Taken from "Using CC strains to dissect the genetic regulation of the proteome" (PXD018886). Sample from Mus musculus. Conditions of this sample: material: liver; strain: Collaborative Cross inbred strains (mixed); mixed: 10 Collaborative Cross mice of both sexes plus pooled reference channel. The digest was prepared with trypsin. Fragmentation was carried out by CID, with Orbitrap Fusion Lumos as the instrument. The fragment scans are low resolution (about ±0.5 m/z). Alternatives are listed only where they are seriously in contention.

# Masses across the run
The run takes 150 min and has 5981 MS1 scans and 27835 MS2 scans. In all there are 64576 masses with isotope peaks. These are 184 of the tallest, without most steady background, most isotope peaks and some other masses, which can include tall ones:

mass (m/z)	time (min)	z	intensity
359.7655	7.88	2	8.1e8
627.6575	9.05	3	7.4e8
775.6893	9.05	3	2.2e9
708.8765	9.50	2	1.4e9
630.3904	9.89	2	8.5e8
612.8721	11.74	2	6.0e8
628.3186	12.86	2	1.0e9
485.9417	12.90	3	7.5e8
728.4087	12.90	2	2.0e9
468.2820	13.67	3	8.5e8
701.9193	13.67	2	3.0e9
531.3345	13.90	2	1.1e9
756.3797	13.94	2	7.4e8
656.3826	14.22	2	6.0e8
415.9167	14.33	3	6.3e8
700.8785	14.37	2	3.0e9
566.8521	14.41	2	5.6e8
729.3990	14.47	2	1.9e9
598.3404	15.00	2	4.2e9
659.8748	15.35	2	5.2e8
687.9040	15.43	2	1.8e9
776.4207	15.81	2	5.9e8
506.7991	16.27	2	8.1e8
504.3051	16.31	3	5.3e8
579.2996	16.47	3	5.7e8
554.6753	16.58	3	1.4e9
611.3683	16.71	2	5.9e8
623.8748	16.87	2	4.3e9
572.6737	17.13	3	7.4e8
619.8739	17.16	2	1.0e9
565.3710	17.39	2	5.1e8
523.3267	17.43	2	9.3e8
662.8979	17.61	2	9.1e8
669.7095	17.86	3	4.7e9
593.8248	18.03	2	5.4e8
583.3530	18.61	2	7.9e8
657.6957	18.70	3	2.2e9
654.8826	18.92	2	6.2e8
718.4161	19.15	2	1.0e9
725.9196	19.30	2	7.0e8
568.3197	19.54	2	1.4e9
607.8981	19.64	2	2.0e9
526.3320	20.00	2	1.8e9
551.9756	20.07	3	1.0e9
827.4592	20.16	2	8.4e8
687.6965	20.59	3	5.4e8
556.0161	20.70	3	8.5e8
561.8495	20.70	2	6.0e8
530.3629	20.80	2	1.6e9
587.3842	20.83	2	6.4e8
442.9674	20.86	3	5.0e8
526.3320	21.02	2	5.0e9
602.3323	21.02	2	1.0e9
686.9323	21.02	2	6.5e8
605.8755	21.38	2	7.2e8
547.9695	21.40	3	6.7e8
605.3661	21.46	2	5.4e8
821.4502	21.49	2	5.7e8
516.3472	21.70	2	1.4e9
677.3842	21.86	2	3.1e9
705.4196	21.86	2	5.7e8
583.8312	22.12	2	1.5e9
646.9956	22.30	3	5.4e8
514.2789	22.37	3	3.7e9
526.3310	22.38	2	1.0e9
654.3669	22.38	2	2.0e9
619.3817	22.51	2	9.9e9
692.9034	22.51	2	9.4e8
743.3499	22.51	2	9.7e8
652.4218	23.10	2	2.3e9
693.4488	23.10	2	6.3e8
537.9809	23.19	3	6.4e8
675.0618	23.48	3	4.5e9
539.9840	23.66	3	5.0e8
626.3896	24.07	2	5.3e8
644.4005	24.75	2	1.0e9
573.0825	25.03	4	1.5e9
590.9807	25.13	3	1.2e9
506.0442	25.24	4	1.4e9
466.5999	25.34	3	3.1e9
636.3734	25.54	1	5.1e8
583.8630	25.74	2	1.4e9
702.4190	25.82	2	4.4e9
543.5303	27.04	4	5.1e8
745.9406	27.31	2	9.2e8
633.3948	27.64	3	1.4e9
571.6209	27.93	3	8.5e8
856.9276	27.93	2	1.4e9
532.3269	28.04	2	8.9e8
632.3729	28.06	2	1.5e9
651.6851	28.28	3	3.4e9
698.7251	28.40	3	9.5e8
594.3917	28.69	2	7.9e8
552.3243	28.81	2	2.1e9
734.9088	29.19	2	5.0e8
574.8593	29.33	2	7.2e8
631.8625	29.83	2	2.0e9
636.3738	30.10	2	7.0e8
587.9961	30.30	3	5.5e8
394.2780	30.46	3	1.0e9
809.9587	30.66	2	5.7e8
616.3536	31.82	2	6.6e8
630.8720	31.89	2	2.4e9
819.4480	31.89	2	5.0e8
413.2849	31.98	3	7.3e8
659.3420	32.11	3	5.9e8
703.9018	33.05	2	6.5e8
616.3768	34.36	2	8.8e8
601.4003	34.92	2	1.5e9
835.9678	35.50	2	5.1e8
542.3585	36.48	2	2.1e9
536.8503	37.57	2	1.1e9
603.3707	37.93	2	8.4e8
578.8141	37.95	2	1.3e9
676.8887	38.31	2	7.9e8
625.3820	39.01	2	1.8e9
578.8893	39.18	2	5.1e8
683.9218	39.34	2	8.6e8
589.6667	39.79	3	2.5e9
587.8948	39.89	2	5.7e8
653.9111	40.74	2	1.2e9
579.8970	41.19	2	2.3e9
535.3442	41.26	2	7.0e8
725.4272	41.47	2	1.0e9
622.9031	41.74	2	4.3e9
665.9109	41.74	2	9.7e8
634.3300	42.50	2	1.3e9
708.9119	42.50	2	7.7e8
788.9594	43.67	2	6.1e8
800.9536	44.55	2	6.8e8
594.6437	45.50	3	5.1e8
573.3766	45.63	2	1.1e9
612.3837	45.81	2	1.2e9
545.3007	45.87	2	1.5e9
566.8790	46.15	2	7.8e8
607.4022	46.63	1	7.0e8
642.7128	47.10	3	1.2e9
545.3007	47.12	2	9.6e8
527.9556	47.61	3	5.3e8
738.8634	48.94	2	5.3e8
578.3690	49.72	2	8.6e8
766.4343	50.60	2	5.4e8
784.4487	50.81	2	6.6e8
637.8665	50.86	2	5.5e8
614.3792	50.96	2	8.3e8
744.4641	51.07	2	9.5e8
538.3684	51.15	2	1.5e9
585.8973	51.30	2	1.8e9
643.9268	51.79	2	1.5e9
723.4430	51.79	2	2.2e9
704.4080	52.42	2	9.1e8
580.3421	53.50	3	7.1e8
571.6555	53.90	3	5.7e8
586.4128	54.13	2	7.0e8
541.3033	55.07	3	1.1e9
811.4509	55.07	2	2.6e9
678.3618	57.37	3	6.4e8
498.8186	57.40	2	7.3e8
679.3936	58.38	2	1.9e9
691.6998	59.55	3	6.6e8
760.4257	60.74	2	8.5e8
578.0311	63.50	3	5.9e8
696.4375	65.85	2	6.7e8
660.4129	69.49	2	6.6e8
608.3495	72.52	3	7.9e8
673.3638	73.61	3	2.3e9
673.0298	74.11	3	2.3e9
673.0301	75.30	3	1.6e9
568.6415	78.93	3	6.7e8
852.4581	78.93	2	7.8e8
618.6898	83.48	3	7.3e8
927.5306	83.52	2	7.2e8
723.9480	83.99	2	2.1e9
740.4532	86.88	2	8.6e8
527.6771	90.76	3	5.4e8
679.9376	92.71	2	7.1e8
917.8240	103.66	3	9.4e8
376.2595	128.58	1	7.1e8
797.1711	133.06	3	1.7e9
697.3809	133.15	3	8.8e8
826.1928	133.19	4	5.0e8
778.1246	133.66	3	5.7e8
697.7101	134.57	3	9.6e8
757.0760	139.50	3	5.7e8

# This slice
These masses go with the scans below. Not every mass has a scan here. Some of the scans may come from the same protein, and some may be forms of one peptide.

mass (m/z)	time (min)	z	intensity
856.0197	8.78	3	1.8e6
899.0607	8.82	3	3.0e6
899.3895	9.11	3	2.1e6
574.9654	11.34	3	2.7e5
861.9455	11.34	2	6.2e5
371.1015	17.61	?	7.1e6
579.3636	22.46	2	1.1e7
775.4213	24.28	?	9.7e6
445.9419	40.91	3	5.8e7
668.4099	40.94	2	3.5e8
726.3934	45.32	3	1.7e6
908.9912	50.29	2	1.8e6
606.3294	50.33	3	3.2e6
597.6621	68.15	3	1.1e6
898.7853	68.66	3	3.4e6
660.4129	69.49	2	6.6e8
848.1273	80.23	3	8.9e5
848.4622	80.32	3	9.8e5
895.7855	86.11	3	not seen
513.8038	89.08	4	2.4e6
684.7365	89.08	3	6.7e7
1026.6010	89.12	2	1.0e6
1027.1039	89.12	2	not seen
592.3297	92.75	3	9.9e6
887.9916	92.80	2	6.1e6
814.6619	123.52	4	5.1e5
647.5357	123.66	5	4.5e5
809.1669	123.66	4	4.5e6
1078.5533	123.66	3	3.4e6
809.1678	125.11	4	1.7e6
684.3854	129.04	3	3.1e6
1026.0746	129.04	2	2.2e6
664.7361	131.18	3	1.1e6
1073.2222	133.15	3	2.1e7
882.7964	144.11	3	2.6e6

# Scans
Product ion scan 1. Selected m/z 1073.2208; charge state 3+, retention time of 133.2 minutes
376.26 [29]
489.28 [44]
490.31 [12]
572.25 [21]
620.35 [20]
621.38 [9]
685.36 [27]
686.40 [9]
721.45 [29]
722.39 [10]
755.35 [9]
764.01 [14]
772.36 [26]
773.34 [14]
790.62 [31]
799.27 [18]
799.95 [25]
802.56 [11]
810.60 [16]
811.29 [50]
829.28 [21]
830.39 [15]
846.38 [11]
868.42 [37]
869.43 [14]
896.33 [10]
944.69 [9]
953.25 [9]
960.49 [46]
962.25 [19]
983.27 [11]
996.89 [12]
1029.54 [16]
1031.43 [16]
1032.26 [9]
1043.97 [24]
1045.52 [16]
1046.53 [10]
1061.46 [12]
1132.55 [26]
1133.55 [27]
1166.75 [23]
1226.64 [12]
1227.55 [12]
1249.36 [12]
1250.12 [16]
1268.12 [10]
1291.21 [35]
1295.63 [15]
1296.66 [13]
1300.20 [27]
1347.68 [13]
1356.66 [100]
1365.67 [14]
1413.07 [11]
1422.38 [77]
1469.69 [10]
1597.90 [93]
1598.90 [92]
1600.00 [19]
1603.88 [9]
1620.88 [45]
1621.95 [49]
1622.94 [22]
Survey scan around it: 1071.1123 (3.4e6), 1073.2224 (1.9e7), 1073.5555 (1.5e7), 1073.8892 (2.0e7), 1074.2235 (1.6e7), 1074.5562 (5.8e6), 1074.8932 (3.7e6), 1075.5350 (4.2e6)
What each peak is: y1 = 376.26; y2 = 489.28; y3 = 620.35; y4 = 721.45; y5 = 868.42; y6 = 1031.43; y7 = 1132.55; y8 = 1295.63; y11 = 1620.88; y12++ = 846.38; y15++ = 996.89; b3 = 572.25; b4 = 685.36; b5 = 772.36; b6 = 829.28; b11 = 1226.64; b13 = 1469.69; b14++ = 764.01; b15 = 1597.90; b15++ = 799.27; b18++ = 962.25; b19++ = 1043.97; b22++ = 1249.36; b15-H2O++ = 790.62; b17-H2O++ = 896.33; b21-H2O++ = 1166.75; y2 iso1 = 490.31; y3 iso1 = 621.38; b4 iso1 = 686.40; y4 iso1 = 722.39; b5 iso1 = 773.34; y5 iso1 = 869.43; y6 iso1 = 1032.26; y8 iso1 = 1296.66; b15 iso1 = 1598.90; y11 iso1 = 1621.95
Likeliest peptide: [TMT6plex]-DVQLSGPGGSVQDGAPDLYTYFTMLK[TMT6plex] (0.99)
From: Thyroid hormone-inducible hepatic protein (Thrsp, Q62264)

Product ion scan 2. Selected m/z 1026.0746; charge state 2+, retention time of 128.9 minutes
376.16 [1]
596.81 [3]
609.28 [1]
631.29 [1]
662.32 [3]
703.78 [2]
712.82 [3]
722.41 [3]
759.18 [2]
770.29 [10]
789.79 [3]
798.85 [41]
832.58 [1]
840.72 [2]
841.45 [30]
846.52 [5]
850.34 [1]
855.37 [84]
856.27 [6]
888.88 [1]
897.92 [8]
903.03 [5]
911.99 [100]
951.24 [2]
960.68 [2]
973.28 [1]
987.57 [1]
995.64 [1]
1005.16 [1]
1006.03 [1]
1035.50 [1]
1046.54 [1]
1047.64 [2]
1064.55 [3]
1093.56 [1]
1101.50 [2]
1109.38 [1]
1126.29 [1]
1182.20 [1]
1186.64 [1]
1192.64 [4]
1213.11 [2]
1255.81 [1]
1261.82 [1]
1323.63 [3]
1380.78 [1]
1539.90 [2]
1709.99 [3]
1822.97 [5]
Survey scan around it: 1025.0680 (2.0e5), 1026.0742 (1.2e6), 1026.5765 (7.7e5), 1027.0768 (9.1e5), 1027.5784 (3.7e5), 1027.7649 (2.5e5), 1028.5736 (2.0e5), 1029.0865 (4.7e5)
What each peak is: b4 = 722.41; b7 = 1064.55; b8 = 1192.64; b8++ = 596.81; b9 = 1323.63; b9++ = 662.32; b11 = 1539.90; b11++ = 770.29; b12++ = 798.85; b13 = 1709.99; b13++ = 855.37; b14 = 1822.97; b14++ = 911.99; y8-H2O = 841.45; b13-H2O++ = 846.52; b14-H2O++ = 903.03
Likeliest peptide: [TMT6plex]-HEIIQTLQMTDGLIPL (0.99)
From: Selenium-binding protein 2 (Selenbp2, Q63836) (or a close relative)

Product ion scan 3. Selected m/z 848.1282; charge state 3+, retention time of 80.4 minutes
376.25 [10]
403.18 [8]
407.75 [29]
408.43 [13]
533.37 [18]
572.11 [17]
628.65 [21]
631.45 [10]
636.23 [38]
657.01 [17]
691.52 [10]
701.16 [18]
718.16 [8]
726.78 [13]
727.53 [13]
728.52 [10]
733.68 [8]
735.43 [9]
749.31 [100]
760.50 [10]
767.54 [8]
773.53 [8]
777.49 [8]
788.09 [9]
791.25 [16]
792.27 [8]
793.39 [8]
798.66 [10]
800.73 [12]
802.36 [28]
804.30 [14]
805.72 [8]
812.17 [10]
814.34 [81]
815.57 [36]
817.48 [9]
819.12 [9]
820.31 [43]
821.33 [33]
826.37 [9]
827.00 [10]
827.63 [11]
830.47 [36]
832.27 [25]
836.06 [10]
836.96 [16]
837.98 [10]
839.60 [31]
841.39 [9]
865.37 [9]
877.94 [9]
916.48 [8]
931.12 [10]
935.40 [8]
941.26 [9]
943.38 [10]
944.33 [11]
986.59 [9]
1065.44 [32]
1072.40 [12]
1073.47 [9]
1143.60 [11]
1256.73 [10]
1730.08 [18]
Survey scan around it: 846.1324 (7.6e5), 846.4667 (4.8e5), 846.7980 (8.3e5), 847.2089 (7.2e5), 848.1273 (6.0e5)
What each peak is: y1 = 376.25; y6 = 943.38; y7 = 1072.40; y8 = 1143.60; b9++ = 628.65; b10++ = 657.01; b13++ = 800.73; b12-H2O++ = 726.78; y5++ or b5++ = 407.75; b4 or y11++ = 701.16; y5 or b5 = 814.34; y14++ or b14++ = 865.37; y7 iso1 = 1073.47
Likeliest peptide: [TMT6plex]-QELTLTQVLGSAEEPPEDK[TMT6plex] (0.90)
From: DNA repair endonuclease XPF (Ercc4, Q9QZD4)

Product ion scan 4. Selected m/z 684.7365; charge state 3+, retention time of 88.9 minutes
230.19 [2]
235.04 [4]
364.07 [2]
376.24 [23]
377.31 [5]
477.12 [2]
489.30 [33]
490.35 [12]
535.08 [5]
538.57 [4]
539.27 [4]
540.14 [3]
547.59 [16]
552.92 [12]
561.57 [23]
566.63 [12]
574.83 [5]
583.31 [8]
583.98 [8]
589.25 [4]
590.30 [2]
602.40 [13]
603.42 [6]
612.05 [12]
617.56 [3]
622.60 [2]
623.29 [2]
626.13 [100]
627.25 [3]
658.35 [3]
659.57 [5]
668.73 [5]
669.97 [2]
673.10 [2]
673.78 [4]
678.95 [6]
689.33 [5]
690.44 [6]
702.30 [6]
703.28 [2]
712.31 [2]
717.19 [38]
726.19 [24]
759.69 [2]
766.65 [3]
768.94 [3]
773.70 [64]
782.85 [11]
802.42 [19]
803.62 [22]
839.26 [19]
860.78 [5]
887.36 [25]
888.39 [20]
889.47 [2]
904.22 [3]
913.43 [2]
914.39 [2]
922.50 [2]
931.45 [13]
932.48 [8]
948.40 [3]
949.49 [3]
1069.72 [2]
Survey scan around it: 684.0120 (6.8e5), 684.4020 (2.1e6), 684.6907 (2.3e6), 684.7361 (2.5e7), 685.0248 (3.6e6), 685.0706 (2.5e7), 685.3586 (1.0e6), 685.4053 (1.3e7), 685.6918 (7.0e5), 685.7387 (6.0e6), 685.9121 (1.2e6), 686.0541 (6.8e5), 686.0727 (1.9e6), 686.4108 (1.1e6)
What each peak is: y1 = 376.24; y2 = 489.30; y3 = 602.40; y4 = 689.33; y5 = 802.42; y6 = 931.45; y8++ = 583.31; b3 = 589.25; b4 = 702.30; b6 = 887.36; b8++ = 561.57; b9++ = 626.13; b11++ = 726.19; b12++ = 782.85; b13++ = 839.26; b11-H2O++ or b11-NH3++ = 717.19; b12-H2O++ or b12-NH3++ = 773.70; y1 iso1 = 377.31; y2 iso1 = 490.35; b3 iso1 = 590.30; y3 iso1 = 603.42; b4 iso1 = 703.28; y6 iso1 = 932.48
Likeliest peptide: [TMT6plex]-DMLLANPHELSLLK[TMT6plex] (0.99)
From: Protein DDI1 homolog 2 (Ddi2, A2ADY9)

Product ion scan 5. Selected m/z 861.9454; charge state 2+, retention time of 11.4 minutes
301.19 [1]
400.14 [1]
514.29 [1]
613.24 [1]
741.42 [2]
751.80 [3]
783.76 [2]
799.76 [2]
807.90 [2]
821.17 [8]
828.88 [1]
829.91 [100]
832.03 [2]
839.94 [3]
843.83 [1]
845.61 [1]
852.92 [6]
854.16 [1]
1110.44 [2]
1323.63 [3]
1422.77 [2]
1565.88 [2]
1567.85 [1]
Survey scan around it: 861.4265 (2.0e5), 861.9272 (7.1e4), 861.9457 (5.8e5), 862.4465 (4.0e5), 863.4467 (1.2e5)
What each peak is: y12 = 1323.63; b1 = 301.19; b4 = 514.29; b6 = 741.42; precursor-H2O++ = 852.92
Likeliest peptide: [TMT6plex]-AVGGVQC[Carbamidomethyl]QTMTVSR (0.90)
From: Elongation factor G, mitochondrial (Gfm1, Q8K0D5)

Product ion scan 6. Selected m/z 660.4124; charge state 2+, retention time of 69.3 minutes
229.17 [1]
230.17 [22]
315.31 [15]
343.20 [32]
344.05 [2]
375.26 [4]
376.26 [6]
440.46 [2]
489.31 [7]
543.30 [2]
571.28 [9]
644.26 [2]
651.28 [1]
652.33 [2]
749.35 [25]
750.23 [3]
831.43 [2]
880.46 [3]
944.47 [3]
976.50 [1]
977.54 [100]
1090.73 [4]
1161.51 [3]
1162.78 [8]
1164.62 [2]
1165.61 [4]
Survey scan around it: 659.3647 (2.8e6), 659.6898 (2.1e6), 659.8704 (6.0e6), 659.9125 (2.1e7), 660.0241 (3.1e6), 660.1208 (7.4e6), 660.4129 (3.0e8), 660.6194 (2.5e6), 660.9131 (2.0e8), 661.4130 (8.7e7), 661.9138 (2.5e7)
What each peak is: y1 = 376.26; y2 = 489.31; y3 = 652.33; y4 = 749.35; y4++ = 375.26; y5 = 880.46; y6 = 977.54; b1 = 343.20; b3 = 571.28; b5 = 831.43; b6 = 944.47; a1 = 315.31; a3 = 543.30; y4 iso1 = 750.23
Likeliest peptide: [TMT6plex]-LPMPYLK[TMT6plex] (0.99)
From: Selenium-binding protein 2 (Selenbp2, Q63836) (or a close relative)

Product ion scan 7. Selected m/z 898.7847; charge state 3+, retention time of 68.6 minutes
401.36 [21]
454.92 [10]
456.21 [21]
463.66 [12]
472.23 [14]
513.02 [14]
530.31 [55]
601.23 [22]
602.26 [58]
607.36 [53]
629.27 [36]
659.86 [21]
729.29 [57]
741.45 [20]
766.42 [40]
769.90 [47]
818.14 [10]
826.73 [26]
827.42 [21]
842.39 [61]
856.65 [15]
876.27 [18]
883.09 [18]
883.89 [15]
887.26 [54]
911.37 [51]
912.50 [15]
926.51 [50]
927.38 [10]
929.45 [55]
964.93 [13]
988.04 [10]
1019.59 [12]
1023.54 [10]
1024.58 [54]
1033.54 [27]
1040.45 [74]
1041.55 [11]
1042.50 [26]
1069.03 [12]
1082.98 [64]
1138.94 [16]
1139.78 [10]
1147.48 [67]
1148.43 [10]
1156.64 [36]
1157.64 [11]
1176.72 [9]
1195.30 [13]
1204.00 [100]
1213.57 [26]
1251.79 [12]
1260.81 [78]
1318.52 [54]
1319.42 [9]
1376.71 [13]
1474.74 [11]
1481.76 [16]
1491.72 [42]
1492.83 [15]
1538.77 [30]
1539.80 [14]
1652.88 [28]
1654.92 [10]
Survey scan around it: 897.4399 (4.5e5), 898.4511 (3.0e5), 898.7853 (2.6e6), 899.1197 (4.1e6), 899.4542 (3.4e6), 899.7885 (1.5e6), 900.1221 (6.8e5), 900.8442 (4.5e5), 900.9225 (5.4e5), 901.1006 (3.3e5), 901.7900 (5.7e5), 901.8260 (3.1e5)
What each peak is: y3 = 401.36; y4 = 530.31; y5 = 629.27; y6 = 766.42; y7 = 926.51; y7++ = 463.66; y8 = 1040.45; y9++ = 602.26; y10 = 1318.52; y10++ = 659.86; y11 = 1481.76; y11++ = 741.45; y12 = 1538.77; y12++ = 769.90; y13 = 1652.88; y13++ = 826.73; y19++ = 1176.72; b2 = 472.23; b3 = 601.23; b4 = 729.29; b5 = 842.39; b6 = 929.45; b7 = 1042.50; b8 = 1156.64; b9 = 1213.57; b10 = 1376.71; b11 = 1491.72; b12 = 1654.92; b14++ = 964.93; b15++ = 1033.54; b16++ = 1082.98; b17++ = 1147.48; b18++ = 1204.00; b19++ = 1260.81; y8-NH3 = 1023.54; b19-H2O++ = 1251.79; b7-H2O or b15-H2O++ = 1024.58; y7 iso1 = 927.38; y8 iso1 = 1041.55; b8 iso1 = 1157.64; y10 iso1 = 1319.42; b11 iso1 = 1492.83; y12 iso1 = 1539.80
Likeliest peptide: [TMT6plex]-LEEQLSINGYDYNC[Carbamidomethyl]HVELIR (0.99)
From: Spliceosome associated factor 3, U4/U6 recycling protein (Sart3, Q9JLI8)

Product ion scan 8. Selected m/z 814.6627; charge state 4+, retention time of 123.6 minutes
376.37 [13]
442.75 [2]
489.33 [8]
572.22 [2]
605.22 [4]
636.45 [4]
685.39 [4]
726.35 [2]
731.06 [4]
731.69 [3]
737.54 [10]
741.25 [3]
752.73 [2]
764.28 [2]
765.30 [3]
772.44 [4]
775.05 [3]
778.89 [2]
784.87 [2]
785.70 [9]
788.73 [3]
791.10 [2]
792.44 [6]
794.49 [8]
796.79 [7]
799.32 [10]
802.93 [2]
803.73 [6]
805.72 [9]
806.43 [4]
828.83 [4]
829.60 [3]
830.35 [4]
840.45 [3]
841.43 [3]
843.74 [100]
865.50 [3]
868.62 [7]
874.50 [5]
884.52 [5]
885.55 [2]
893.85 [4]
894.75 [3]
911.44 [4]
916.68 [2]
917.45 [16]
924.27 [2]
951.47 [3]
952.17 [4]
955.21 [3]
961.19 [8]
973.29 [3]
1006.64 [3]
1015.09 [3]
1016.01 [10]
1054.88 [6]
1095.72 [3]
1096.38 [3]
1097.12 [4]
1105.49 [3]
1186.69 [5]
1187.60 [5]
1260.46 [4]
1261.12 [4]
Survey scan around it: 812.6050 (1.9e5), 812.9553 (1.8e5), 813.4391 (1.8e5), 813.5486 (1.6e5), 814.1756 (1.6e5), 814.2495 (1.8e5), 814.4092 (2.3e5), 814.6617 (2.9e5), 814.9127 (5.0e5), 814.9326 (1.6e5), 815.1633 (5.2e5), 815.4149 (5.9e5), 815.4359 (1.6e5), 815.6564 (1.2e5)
What each peak is: y1 = 376.37; y2 = 489.33; y3 = 636.45; y4 = 737.54; y5 = 884.52; y14++ = 951.47; b3 = 572.22; b4 = 685.39; b5 = 772.44; b15++ = 799.32; y5 iso1 = 885.55
Likeliest peptide: [TMT6plex]-DVQLSGPGGSVQDGAPDLYTYFTM[Oxidation]LK[TMT6plex] with a sodium ion in place of a proton (+21.982 Da) (unlocalised) (0.40)
From: Thyroid hormone-inducible hepatic protein (Thrsp, Q62264), if the peptide is right

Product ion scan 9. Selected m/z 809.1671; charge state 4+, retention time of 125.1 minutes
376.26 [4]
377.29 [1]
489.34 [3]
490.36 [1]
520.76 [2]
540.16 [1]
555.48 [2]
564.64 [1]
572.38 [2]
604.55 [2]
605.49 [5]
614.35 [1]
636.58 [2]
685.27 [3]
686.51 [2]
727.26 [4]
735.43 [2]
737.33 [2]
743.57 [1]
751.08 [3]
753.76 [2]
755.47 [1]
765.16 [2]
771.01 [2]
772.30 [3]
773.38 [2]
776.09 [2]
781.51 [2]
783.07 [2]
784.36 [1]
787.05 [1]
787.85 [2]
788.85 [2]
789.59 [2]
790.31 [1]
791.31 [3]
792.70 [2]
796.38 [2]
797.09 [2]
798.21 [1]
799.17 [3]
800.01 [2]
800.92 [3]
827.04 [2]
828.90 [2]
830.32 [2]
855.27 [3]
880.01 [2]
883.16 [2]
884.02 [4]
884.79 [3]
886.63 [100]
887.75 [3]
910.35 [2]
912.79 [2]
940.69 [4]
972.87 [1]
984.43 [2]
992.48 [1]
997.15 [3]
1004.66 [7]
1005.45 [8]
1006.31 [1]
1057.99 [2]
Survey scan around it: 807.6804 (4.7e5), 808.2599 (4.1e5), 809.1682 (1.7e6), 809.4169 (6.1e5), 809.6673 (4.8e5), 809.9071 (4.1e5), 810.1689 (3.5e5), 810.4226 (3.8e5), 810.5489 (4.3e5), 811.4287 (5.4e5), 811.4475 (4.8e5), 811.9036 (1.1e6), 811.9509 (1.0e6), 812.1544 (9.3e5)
Against scan 1, the neutral mass is about 16.00 Da heavier. The peaks in common include scan 1's b4, b5, y1 and y2. Moved by the same mass, divided by the ion's charge: scan 1's y15++ to 1004.66.
What each peak is: y1 = 376.26; y2 = 489.34; y13++ = 883.16; y14++ = 940.69; y15++ = 1004.66; b4 = 685.27; b5 = 772.30; y1 iso1 = 377.29; y2 iso1 = 490.36; b5 iso1 = 773.38
Likeliest peptide: [TMT6plex]-DVQLSGPGGSVQDGAPDLYTYFTM[Oxidation]LK[TMT6plex] (0.90)
From: Thyroid hormone-inducible hepatic protein (Thrsp, Q62264)

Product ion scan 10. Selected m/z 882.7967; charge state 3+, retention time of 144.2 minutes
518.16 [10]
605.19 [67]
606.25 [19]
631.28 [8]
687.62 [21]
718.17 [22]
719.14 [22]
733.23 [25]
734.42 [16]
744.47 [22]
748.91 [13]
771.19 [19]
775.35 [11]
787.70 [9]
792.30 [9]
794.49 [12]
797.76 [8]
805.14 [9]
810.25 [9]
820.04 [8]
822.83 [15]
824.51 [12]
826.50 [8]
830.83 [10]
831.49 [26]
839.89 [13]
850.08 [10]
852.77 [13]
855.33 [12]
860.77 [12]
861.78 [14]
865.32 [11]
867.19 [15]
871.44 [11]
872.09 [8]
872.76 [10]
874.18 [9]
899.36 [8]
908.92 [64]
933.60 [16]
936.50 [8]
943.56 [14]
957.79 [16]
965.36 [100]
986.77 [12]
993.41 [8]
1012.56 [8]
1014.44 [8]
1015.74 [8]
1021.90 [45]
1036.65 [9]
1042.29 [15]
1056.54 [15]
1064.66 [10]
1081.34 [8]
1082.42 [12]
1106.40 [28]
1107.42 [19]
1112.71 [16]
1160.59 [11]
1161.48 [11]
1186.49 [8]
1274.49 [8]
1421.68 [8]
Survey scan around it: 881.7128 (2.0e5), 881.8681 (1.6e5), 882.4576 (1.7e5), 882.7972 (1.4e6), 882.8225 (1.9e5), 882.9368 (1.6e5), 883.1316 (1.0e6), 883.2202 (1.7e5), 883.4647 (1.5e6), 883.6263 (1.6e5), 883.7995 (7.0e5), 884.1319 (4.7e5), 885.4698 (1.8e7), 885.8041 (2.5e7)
What each peak is: y4 = 518.16; y5 = 605.19; y6 = 718.17; y7 = 831.49; y10 = 1160.59; y14++ = 771.19; y17++ = 957.79; y18++ = 1014.44; b4 = 733.23; b7 = 1106.40; b10++ = 687.62; b12++ = 794.49; b15++ = 965.36; b16++ = 1021.90; b8-NH3 = 1186.49; b16-H2O++ = 1012.56; b18-H2O++ = 1112.71; y16++ or b14++ = 908.92; y5 iso1 = 606.25; b7 iso1 = 1107.42
Likeliest peptide: [TMT6plex]-GWM[Oxidation]LPEM[Oxidation]PGLITDILLSLDDR (0.90)
From: Selenium-binding protein 2 (Selenbp2, Q63836) (or a close relative)

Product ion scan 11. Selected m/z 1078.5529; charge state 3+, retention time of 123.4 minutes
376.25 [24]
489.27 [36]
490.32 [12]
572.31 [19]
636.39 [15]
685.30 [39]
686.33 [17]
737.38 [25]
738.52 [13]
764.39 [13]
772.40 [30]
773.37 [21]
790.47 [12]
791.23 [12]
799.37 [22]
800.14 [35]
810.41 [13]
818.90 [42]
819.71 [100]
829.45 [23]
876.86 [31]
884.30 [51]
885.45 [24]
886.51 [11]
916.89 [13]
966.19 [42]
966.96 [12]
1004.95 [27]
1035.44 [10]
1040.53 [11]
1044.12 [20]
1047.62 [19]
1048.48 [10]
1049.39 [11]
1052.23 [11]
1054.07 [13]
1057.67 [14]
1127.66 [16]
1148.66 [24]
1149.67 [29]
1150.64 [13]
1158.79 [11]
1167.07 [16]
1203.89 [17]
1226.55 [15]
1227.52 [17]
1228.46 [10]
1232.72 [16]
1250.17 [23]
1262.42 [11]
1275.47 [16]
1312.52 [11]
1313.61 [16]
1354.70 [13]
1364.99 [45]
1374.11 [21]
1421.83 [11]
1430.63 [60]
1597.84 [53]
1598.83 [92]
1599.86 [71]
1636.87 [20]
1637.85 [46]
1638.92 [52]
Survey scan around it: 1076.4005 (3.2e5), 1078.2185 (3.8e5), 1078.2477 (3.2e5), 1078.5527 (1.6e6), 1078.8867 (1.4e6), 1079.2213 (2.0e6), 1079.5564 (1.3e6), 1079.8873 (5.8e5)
Same neutral mass as scan 9, at another charge, but 2 min earlier. Shared peaks include that scan's b4, b5, y1, y2 and y15++.
What each peak is: y1 = 376.25; y2 = 489.27; y3 = 636.39; y4 = 737.38; y5 = 884.30; y6 = 1047.62; y7 = 1148.66; y11 = 1636.87; y11++ = 818.90; y15++ = 1004.95; y16++ = 1054.07; y22++ = 1275.47; b3 = 572.31; b4 = 685.30; b5 = 772.40; b6 = 829.45; b9 = 1040.53; b10 = 1127.66; b11 = 1226.55; b12 = 1354.70; b15 = 1597.84; b15++ = 799.37; b15-H2O++ = 790.47; y2 iso1 = 490.32; b4 iso1 = 686.33; y4 iso1 = 738.52; y5 iso1 = 885.45; y6 iso1 = 1048.48
Likeliest peptide: [TMT6plex]-DVQLSGPGGSVQDGAPDLYTYFTM[Oxidation]LK[TMT6plex] (0.99)
From: Thyroid hormone-inducible hepatic protein (Thrsp, Q62264)

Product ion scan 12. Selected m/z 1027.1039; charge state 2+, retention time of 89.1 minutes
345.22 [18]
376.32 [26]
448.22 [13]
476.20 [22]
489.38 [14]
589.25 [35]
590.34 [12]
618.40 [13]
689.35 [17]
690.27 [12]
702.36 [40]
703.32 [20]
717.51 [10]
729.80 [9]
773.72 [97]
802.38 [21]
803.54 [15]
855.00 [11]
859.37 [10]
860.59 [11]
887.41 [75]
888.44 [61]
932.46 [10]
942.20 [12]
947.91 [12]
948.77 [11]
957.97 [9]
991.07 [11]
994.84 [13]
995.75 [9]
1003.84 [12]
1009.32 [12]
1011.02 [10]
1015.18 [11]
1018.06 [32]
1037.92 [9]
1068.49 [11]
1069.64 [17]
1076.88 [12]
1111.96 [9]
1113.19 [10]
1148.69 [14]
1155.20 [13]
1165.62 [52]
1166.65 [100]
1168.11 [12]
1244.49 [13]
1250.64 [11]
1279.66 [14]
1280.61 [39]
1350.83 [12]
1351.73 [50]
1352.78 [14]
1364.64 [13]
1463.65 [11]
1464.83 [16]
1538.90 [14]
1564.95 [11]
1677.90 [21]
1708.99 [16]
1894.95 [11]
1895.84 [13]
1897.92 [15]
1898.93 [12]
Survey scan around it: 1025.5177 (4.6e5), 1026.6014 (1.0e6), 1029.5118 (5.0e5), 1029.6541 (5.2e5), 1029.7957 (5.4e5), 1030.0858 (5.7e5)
What each peak is: y1 = 376.32; y2 = 489.38; y4 = 689.35; y5 = 802.38; y7 = 1068.49; y8 = 1165.62; y9 = 1279.66; y10 = 1350.83; y11 = 1463.65; b1 = 345.22; b2 = 476.20; b3 = 589.25; b4 = 702.36; b6 = 887.41; b9 = 1250.64; y8-NH3 = 1148.69; a2 = 448.22; a6 = 859.37; b5 or b12-H2O++ = 773.72; b3 iso1 = 590.34; b4 iso1 = 703.32
Likeliest peptide: [TMT6plex]-DMLLANPHELSLLK[TMT6plex] as its M+1 isotope (0.80); [TMT6plex]-DMLLAN[Deamidated]PHELSLLK[TMT6plex] (0.15)
The extra dalton could be deamidation or an isotope peak.
From: Protein DDI1 homolog 2 (Ddi2, A2ADY9)

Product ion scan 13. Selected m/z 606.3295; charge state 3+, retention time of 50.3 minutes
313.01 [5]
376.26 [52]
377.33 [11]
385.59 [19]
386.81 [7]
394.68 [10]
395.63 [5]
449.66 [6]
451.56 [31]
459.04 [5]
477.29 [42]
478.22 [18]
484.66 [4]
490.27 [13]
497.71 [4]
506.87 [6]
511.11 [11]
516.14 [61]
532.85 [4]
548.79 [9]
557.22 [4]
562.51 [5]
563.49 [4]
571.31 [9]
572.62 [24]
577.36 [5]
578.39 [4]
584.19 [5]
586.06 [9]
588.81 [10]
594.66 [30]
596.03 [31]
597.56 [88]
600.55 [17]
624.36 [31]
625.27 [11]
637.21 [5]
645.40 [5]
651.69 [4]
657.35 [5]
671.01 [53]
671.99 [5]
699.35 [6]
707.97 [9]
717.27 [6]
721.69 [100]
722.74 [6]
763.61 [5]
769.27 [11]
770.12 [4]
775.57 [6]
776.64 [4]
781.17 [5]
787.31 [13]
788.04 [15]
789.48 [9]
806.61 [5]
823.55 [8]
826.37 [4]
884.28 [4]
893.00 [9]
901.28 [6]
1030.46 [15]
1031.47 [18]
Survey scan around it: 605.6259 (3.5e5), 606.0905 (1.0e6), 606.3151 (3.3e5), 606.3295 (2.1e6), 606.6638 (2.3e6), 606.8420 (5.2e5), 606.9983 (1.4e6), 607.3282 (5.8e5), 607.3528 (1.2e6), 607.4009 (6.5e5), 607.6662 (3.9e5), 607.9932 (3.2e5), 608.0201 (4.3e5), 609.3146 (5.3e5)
What each peak is: y1 = 376.26; y2 = 477.29; y3 = 624.36; y4 = 787.31; b4 = 717.27; b5++ = 394.68; b6++ = 451.56; b7 = 1030.46; b7++ = 516.14; b8++ = 597.56; b9++ = 671.01; b10++ = 721.69; b3-NH3 = 571.31; b4-H2O = 699.35; precursor-H2O+++ = 600.55; y1 iso1 = 377.33; y2 iso1 = 478.22; y3 iso1 = 625.27
Likeliest peptide: [TMT6plex]-TEQEALEYFTK[TMT6plex] (0.99)
From: Phosphatidylinositol 4,5-bisphosphate 3-kinase catalytic subunit alpha isoform (Pik3ca, P42337)

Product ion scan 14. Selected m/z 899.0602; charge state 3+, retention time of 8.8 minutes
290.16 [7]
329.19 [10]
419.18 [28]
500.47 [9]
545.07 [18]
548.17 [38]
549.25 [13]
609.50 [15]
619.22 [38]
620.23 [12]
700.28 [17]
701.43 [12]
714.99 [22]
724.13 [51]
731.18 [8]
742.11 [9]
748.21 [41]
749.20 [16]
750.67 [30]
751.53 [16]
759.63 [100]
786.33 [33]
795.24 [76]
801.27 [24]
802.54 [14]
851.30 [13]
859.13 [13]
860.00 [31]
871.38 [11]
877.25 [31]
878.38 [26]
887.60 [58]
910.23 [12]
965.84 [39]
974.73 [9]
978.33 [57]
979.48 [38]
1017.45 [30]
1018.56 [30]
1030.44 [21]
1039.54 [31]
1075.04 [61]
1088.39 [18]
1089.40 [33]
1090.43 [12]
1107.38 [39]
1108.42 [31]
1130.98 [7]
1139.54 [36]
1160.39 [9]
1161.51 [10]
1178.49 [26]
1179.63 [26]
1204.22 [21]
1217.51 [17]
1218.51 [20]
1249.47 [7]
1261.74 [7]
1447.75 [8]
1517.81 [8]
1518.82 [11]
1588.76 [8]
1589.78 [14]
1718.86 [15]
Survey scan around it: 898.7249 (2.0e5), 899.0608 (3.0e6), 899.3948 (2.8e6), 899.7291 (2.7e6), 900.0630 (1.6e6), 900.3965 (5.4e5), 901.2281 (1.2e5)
What each peak is: y2 = 290.16; y3 = 419.18; y4 = 548.17; y5 = 619.22; y6 = 748.21; y7 = 877.25; y8 = 978.33; y9 = 1107.38; y10 = 1178.49; y11 = 1249.47; b1 = 329.19; b5 = 700.28; b6 = 801.27; b8 = 1017.45; b9 = 1088.39; b10 = 1217.51; b12++ = 724.13; b13 = 1517.81; b13++ = 759.63; b14 = 1588.76; b16++ = 910.23; b17++ = 974.73; y9-H2O = 1089.40; y10-H2O = 1160.39; b7-NH3 = 871.38; b12-H2O++ = 714.99; y6-NH3 or y13-NH3++ = 731.18; b14++ or y14-H2O++ = 795.24; b18-H2O++ or b18-NH3++ = 1030.44; y4 iso1 = 549.25; y5 iso1 = 620.23; y6 iso1 = 749.20; y8 iso1 = 979.48; y9-H2O iso1 = 1090.43; y9 iso1 = 1108.42
Likeliest peptide: [TMT6plex]-VAGNETSEAENDAAETEEAEEDR (0.99)
From: Thyroid hormone-inducible hepatic protein (Thrsp, Q62264)

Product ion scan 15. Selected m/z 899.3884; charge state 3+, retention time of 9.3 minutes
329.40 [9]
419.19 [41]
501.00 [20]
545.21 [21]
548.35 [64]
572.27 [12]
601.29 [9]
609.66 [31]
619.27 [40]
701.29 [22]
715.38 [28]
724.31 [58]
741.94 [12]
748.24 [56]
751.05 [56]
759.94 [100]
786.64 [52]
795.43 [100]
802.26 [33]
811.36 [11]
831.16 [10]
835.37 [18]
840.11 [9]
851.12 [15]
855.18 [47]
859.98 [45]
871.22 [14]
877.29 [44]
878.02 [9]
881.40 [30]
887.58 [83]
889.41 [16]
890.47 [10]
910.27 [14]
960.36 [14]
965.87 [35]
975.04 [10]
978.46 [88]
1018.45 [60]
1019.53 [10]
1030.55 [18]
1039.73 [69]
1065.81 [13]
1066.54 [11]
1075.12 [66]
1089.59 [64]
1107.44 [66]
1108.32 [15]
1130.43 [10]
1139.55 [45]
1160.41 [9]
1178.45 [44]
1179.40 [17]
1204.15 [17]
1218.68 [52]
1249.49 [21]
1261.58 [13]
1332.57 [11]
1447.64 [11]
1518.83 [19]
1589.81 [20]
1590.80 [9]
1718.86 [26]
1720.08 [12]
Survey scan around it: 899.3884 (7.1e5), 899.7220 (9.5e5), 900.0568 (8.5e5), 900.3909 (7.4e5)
Against scan 14, this peptide measures about 0.98 Da heavier. The peaks in common include scan 14's y4, y5, y6, y7, y8, y9, y10 and y11.
What each peak is: y3 = 419.19; y4 = 548.35; y5 = 619.27; y6 = 748.24; y7 = 877.29; y8 = 978.46; y9 = 1107.44; y10 = 1178.45; y11 = 1249.49; y15++ = 840.11; b1 = 329.40; b4 = 572.27; b5 = 701.29; b6 = 802.26; b7 = 889.41; b8 = 1018.45; b9 = 1089.59; b10 = 1218.68; b11 = 1332.57; b12 = 1447.64; b12++ = 724.31; b13 = 1518.83; b13++ = 759.94; b14 = 1589.81; b14++ = 795.43; b15 = 1718.86; b15++ = 859.98; b16++ = 910.27; b17++ = 975.04; b18++ = 1039.73; b19++ = 1075.12; b20++ = 1139.55; b21++ = 1204.15; b22++ = 1261.58; y5-H2O = 601.29; y8-H2O = 960.36; y10-H2O = 1160.41; b12-H2O++ = 715.38; b13-H2O++ = 751.05; b14-H2O++ = 786.64; b15-H2O++ = 851.12; b17-H2O++ = 965.87; b18-H2O++ = 1030.55; b20-H2O++ = 1130.43; b7 iso1 = 890.47; b8 iso1 = 1019.53; y9 iso1 = 1108.32; y10 iso1 = 1179.40; b14 iso1 = 1590.80
Likeliest peptide: [TMT6plex]-VAGN[Deamidated]ETSEAENDAAETEEAEEDR (0.95)
From: Thyroid hormone-inducible hepatic protein (Thrsp, Q62264)

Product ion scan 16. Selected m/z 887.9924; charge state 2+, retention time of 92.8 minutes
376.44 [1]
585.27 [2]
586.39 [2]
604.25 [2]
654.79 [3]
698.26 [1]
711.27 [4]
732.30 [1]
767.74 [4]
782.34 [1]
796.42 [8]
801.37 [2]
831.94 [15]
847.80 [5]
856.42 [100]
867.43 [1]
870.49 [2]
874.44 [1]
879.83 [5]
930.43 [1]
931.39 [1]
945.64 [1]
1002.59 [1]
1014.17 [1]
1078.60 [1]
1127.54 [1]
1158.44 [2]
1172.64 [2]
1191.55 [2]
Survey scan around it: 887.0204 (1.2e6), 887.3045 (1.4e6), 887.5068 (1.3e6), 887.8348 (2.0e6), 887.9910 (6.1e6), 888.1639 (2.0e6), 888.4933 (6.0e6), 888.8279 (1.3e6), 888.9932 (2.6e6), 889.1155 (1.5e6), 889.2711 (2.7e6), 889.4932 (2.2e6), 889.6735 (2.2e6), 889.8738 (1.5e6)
What each peak is: y5 = 585.27; b6 = 930.43
Likeliest peptide: [TMT6plex]-NMEQVVM[Oxidation]IPSLLR (0.90)
From: Thyroid hormone-inducible hepatic protein (Thrsp, Q62264)

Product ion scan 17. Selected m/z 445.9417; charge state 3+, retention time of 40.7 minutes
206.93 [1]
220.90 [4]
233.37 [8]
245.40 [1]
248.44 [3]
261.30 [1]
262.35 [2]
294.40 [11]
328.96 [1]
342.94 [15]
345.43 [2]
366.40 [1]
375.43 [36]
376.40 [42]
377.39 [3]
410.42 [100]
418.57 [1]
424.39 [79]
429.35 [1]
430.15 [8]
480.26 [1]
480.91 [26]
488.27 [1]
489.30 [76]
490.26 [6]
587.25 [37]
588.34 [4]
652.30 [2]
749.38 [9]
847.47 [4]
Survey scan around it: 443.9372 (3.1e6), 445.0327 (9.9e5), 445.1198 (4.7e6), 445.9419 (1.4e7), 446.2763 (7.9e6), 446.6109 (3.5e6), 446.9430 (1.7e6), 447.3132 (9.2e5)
Relative to scan 6, the neutral mass is about 15.99 Da heavier. Shared peaks include scan 6's y2, y3, y4 and y4++. Moved by the same mass: scan 6's b3 to 587.25, b5 to 847.47.
What each peak is: y2 = 489.30; y3 = 652.30; y4 = 749.38; y4++ = 375.43; b3 = 587.25; b3++ = 294.40; b4++ = 342.94; b5 = 847.47; b5++ = 424.39; b6++ = 480.91; y2 iso1 = 490.26; b3 iso1 = 588.34
Likeliest peptide: [TMT6plex]-LPM[Oxidation]PYLK[TMT6plex] (0.99)
From: Selenium-binding protein 2 (Selenbp2, Q63836) (or a close relative)

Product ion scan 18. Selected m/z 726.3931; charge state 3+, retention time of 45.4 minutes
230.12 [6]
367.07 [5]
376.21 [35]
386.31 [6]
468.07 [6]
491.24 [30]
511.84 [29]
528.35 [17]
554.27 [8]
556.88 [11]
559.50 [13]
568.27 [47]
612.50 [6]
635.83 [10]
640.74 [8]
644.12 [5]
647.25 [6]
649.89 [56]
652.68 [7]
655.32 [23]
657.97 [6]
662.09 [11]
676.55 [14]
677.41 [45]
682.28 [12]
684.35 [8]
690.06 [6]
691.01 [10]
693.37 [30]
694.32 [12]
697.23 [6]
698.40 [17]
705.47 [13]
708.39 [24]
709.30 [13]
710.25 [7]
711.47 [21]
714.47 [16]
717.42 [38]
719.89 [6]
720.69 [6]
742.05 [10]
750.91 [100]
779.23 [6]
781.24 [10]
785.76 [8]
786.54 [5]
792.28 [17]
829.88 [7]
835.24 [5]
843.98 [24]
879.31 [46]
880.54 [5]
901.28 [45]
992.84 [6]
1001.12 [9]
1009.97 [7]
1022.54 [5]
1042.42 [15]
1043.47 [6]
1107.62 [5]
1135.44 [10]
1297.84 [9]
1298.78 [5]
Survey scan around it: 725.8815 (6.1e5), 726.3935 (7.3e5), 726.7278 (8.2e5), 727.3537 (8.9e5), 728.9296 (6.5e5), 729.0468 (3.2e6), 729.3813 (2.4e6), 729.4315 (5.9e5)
What each peak is: y1 = 376.21; y2 = 491.24; y3 = 677.41; y4 = 792.28; y5 = 879.31; y6 = 1042.42; b1 = 386.31; b4++ = 367.07; b7 = 1022.54; b7++ = 511.84; b8++ = 568.27; b9++ = 649.89; b10++ = 693.37; b11++ = 750.91; b12++ = 843.98; b13++ = 901.28; b8-H2O++ = 559.50; b9-H2O++ = 640.74; b10-H2O++ = 684.35; b11-H2O++ = 742.05; y6 iso1 = 1043.47
Likeliest peptide: [TMT6plex]-RLYATTSLYSDWDK[TMT6plex] (0.99)
From: Selenium-binding protein 2 (Selenbp2, Q63836)

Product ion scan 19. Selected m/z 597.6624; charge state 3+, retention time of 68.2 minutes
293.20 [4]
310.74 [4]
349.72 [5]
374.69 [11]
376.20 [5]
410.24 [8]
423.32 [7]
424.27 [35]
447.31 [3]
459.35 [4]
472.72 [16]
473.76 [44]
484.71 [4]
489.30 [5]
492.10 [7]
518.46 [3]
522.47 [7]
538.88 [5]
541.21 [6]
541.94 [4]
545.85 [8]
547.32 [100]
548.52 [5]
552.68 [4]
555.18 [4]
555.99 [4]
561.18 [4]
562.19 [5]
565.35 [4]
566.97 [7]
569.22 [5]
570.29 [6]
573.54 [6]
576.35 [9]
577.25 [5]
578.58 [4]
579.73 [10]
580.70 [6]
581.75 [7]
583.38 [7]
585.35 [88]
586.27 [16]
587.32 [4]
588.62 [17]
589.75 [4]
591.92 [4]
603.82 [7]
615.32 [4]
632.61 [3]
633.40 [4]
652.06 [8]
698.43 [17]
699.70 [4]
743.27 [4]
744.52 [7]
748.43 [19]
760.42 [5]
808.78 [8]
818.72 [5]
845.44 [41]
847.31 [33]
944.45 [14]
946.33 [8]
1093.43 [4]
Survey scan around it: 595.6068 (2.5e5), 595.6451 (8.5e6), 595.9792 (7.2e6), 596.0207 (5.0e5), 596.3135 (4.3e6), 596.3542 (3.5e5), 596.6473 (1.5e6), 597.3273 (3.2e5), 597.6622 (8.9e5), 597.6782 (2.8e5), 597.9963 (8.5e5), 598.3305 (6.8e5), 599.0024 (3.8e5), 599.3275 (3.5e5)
What each peak is: y5 = 585.35; y6 = 698.43; y6++ = 349.72; y7 = 845.44; y7++ = 423.32; y8 = 944.45; y8++ = 472.72; y9++ = 522.47; b4 = 748.43; b4++ = 374.69; b5 = 847.31; b5++ = 424.27; b6 = 946.33; b6++ = 473.76; b7 = 1093.43; b7++ = 547.32; b12++ = 808.78
Likeliest peptide: [TMT6plex]-NM[Oxidation]EQVVM[Oxidation]IPSLLR (0.99)
From: Thyroid hormone-inducible hepatic protein (Thrsp, Q62264)

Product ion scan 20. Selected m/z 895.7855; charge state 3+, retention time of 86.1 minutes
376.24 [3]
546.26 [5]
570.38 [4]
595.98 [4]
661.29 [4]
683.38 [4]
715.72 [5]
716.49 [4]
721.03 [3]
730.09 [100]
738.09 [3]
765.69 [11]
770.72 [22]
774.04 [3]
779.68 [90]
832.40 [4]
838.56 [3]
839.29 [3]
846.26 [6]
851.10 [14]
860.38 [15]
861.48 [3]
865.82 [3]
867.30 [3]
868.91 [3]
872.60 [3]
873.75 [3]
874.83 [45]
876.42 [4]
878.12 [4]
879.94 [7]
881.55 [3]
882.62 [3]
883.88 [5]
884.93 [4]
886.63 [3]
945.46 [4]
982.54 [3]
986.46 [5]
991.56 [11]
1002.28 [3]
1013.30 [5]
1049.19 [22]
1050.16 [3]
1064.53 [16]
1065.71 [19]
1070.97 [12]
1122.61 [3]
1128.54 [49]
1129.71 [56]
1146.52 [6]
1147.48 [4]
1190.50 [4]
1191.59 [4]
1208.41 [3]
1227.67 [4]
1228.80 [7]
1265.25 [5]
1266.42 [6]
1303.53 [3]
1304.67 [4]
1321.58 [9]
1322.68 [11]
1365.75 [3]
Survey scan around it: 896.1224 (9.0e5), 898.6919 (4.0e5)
What each peak is: y10 = 1128.54; y11 = 1227.67; y19++ = 1070.97; b3 = 546.26; b4 = 661.29; b9 = 1208.41; b10 = 1321.58; b11++ = 730.09; b12++ = 779.68; b9-H2O = 1190.50; b12-H2O++ or b12-NH3++ = 770.72; b9-H2O iso1 = 1191.59
Likeliest peptide: [TMT6plex]-DNSDLSMESIHVPEPVISIAM[Oxidation]R (0.75)
From: Elongation factor G, mitochondrial (Gfm1, Q8K0D5), if the peptide is right

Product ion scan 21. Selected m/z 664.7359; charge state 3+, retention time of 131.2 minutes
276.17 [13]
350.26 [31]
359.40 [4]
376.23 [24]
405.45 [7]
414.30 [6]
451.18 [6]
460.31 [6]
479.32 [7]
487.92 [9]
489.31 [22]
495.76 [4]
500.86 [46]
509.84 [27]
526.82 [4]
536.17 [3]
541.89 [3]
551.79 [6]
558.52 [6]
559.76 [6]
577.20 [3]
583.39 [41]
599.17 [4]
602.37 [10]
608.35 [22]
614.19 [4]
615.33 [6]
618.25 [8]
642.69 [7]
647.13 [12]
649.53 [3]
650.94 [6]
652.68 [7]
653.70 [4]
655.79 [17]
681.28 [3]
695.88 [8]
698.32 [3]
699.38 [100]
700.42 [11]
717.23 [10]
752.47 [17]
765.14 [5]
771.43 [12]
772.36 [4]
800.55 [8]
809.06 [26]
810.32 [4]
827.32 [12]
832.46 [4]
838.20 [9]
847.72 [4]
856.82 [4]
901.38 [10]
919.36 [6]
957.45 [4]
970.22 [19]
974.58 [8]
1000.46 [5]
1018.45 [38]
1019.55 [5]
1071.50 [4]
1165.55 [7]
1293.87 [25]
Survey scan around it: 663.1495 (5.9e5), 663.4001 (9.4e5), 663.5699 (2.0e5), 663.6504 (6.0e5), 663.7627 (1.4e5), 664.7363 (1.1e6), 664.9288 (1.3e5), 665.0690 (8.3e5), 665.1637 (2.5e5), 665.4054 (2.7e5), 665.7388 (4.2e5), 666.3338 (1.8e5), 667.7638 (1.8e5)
What each peak is: y1 = 376.23; y2 = 489.31; y3 = 602.37; y4 = 699.38; y4++ = 350.26; y5 = 827.32; y5++ = 414.30; y6 = 974.58; y6++ = 487.92; b3 = 618.25; b4 = 717.23; b5 = 832.46; b6 = 919.36; b6++ = 460.31; b7 = 1018.45; b7++ = 509.84; b8 = 1165.55; b8++ = 583.39; b9 = 1293.87; b9++ = 647.13; b10++ = 695.88; b11++ = 752.47; b6-H2O = 901.38; b7-H2O = 1000.46; b7-H2O++ = 500.86; b12++ or y12-H2O++ = 809.06; y4 iso1 = 700.42; b7 iso1 = 1019.55
Likeliest peptide: [TMT6plex]-QFLVDSVFQPILK[TMT6plex] (0.99)
From: Midasin (Mdn1, A2ANY6)

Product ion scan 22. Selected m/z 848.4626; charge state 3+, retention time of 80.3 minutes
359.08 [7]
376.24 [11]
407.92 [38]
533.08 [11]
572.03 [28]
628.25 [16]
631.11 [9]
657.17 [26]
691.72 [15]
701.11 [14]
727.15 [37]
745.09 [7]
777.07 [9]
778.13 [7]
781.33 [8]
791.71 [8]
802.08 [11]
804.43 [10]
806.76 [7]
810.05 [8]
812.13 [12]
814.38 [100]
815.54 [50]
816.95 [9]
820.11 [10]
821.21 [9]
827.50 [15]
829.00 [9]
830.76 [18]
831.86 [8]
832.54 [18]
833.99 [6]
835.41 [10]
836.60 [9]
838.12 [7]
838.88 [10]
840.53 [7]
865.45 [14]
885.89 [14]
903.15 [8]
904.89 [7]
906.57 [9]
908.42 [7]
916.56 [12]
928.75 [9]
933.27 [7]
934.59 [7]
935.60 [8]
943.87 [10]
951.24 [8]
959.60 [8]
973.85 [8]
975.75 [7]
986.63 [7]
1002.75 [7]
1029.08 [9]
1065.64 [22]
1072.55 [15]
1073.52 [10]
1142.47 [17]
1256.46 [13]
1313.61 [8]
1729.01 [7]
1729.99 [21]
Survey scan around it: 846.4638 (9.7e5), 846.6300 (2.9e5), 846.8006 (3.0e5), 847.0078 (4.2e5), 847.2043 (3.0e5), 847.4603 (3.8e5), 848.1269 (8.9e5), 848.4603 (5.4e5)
What each peak is: y1 = 376.24; y7 = 1072.55; b8 = 1142.47; b9++ = 628.25; b10++ = 657.17; b12-H2O++ = 727.15; y5++ or b5++ = 407.92; y11++ or b4 = 701.11; y5 or b5 = 814.38; y14++ or b14++ = 865.45; y7 iso1 = 1073.52
Likeliest peptide: [TMT6plex]-QELTLTQVLGSAEEPPEDK[TMT6plex] as its M+1 isotope (0.90)
From: DNA repair endonuclease XPF (Ercc4, Q9QZD4)

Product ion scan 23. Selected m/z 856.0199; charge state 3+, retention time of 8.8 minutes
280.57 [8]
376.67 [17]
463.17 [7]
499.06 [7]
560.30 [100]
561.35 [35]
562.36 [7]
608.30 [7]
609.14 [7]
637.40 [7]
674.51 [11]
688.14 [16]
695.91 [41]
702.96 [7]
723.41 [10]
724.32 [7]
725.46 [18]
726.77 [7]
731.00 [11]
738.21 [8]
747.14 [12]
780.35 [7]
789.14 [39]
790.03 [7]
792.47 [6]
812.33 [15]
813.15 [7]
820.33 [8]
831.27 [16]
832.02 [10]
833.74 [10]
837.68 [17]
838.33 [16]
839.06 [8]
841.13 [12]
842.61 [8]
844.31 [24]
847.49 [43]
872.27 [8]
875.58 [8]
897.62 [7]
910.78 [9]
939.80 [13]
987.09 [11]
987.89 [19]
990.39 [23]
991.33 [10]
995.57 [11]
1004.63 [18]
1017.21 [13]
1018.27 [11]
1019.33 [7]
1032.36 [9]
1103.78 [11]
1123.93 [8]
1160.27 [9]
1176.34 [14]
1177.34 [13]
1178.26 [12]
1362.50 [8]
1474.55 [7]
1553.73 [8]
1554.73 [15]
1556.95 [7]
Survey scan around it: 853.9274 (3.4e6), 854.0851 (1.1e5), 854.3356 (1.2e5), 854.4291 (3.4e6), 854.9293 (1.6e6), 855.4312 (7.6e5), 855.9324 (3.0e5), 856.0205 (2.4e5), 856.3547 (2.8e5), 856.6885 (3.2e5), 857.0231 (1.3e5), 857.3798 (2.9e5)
What each peak is: y2 = 463.17; y3 = 560.30; y3++ = 280.57; y4 = 688.14; y10++ = 695.91; y11++ = 789.14; y13++ = 910.78; b6 = 747.14; b8 = 990.39; b9 = 1176.34; b11 = 1362.50; b14++ = 875.58; b15++ = 939.80; b10-H2O++ = 608.30; b12-NH3 = 1474.55; y12-H2O++ or b7-NH3 = 844.31; y3 iso1 = 561.35; b8 iso1 = 991.33; b9 iso1 = 1177.34
Likeliest peptide: EDEDEENEWGEEEEEQPSK[TMT6plex] (0.90)
From: Spliceosome associated factor 3, U4/U6 recycling protein (Sart3, Q9JLI8)

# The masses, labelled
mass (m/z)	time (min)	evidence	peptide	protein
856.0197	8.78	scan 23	EDEDEENEWGEEEEEQPSK[TMT6plex]	Sart3
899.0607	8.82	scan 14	[TMT6plex]-VAGNETSEAENDAAETEEAEEDR	Thrsp
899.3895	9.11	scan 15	[TMT6plex]-VAGN[Deamidated]ETSEAENDAAETEEAEEDR	Thrsp
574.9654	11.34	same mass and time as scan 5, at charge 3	[TMT6plex]-AVGGVQC[Carbamidomethyl]QTMTVSR	Gfm1
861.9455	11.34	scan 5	[TMT6plex]-AVGGVQC[Carbamidomethyl]QTMTVSR	Gfm1
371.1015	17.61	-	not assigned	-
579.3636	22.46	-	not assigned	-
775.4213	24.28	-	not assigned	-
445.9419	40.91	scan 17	[TMT6plex]-LPM[Oxidation]PYLK[TMT6plex]	Selenbp2 (or a close relative)
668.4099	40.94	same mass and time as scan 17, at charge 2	[TMT6plex]-LPM[Oxidation]PYLK[TMT6plex]	Selenbp2 (or a close relative)
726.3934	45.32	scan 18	[TMT6plex]-RLYATTSLYSDWDK[TMT6plex]	Selenbp2
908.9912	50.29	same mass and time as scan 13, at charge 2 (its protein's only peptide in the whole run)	[TMT6plex]-TEQEALEYFTK[TMT6plex]	Pik3ca (rests on one peptide)
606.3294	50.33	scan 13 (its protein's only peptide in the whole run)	[TMT6plex]-TEQEALEYFTK[TMT6plex]	Pik3ca (rests on one peptide)
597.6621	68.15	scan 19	[TMT6plex]-NM[Oxidation]EQVVM[Oxidation]IPSLLR	Thrsp
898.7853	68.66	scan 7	[TMT6plex]-LEEQLSINGYDYNC[Carbamidomethyl]HVELIR	Sart3
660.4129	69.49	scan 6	[TMT6plex]-LPMPYLK[TMT6plex]	Selenbp2 (or a close relative)
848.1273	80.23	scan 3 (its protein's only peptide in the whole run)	[TMT6plex]-QELTLTQVLGSAEEPPEDK[TMT6plex]	Ercc4 (rests on one peptide)
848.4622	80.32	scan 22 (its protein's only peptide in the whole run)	[TMT6plex]-QELTLTQVLGSAEEPPEDK[TMT6plex] as its M+1 isotope	Ercc4 (rests on one peptide)
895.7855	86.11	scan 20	[TMT6plex]-DNSDLSMESIHVPEPVISIAM[Oxidation]R (uncertain)	Gfm1, if the peptide is right
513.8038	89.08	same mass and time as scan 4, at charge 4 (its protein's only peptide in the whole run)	[TMT6plex]-DMLLANPHELSLLK[TMT6plex]	Ddi2 (rests on one peptide)
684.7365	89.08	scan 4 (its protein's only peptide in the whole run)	[TMT6plex]-DMLLANPHELSLLK[TMT6plex]	Ddi2 (rests on one peptide)
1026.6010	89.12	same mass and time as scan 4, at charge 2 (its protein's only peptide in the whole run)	[TMT6plex]-DMLLANPHELSLLK[TMT6plex]	Ddi2 (rests on one peptide)
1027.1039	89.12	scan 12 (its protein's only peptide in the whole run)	[TMT6plex]-DMLLANPHELSLLK[TMT6plex] as its M+1 isotope (uncertain)	Ddi2 (rests on one peptide)
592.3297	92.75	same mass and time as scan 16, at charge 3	[TMT6plex]-NMEQVVM[Oxidation]IPSLLR	Thrsp
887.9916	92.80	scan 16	[TMT6plex]-NMEQVVM[Oxidation]IPSLLR	Thrsp
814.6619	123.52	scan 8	[TMT6plex]-DVQLSGPGGSVQDGAPDLYTYFTM[Oxidation]LK[TMT6plex] and a sodium ion in place of a proton (+21.982 Da), position not fixed by the fragments (only a guess)	Thrsp, if the peptide is right
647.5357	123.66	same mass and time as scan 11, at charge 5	[TMT6plex]-DVQLSGPGGSVQDGAPDLYTYFTM[Oxidation]LK[TMT6plex]	Thrsp
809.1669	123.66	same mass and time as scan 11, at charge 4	[TMT6plex]-DVQLSGPGGSVQDGAPDLYTYFTM[Oxidation]LK[TMT6plex]	Thrsp
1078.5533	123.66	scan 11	[TMT6plex]-DVQLSGPGGSVQDGAPDLYTYFTM[Oxidation]LK[TMT6plex]	Thrsp
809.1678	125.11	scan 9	[TMT6plex]-DVQLSGPGGSVQDGAPDLYTYFTM[Oxidation]LK[TMT6plex]	Thrsp
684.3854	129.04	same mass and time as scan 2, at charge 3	[TMT6plex]-HEIIQTLQMTDGLIPL	Selenbp2 (or a close relative)
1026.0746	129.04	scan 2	[TMT6plex]-HEIIQTLQMTDGLIPL	Selenbp2 (or a close relative)
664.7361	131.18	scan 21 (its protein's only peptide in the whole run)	[TMT6plex]-QFLVDSVFQPILK[TMT6plex]	Mdn1 (rests on one peptide)
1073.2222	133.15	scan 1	[TMT6plex]-DVQLSGPGGSVQDGAPDLYTYFTMLK[TMT6plex]	Thrsp
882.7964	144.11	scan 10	[TMT6plex]-GWM[Oxidation]LPEM[Oxidation]PGLITDILLSLDDR	Selenbp2 (or a close relative)

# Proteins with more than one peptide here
- Scans 1, 9, 11, 14, 15, 16 and 19: 3 peptides of Thyroid hormone-inducible hepatic protein (Thrsp, Q62264). These scans cover residues 26-64 and 84-106 of its 150 residues. Scan 8 may belong here too.
- Scans 2, 6, 10, 17 and 18: 4 peptides of Selenium-binding protein 2 (Selenbp2, Q63836). These scans cover residues 63-69, 236-251, 300-320 and 398-411 of its 472 residues. 3 of the peptides could also come from a close relative.
- Scans 7 and 23: 2 peptides of Spliceosome associated factor 3, U4/U6 recycling protein (Sart3, Q9JLI8). These scans cover residues 102-121 and 626-644 of its 962 residues.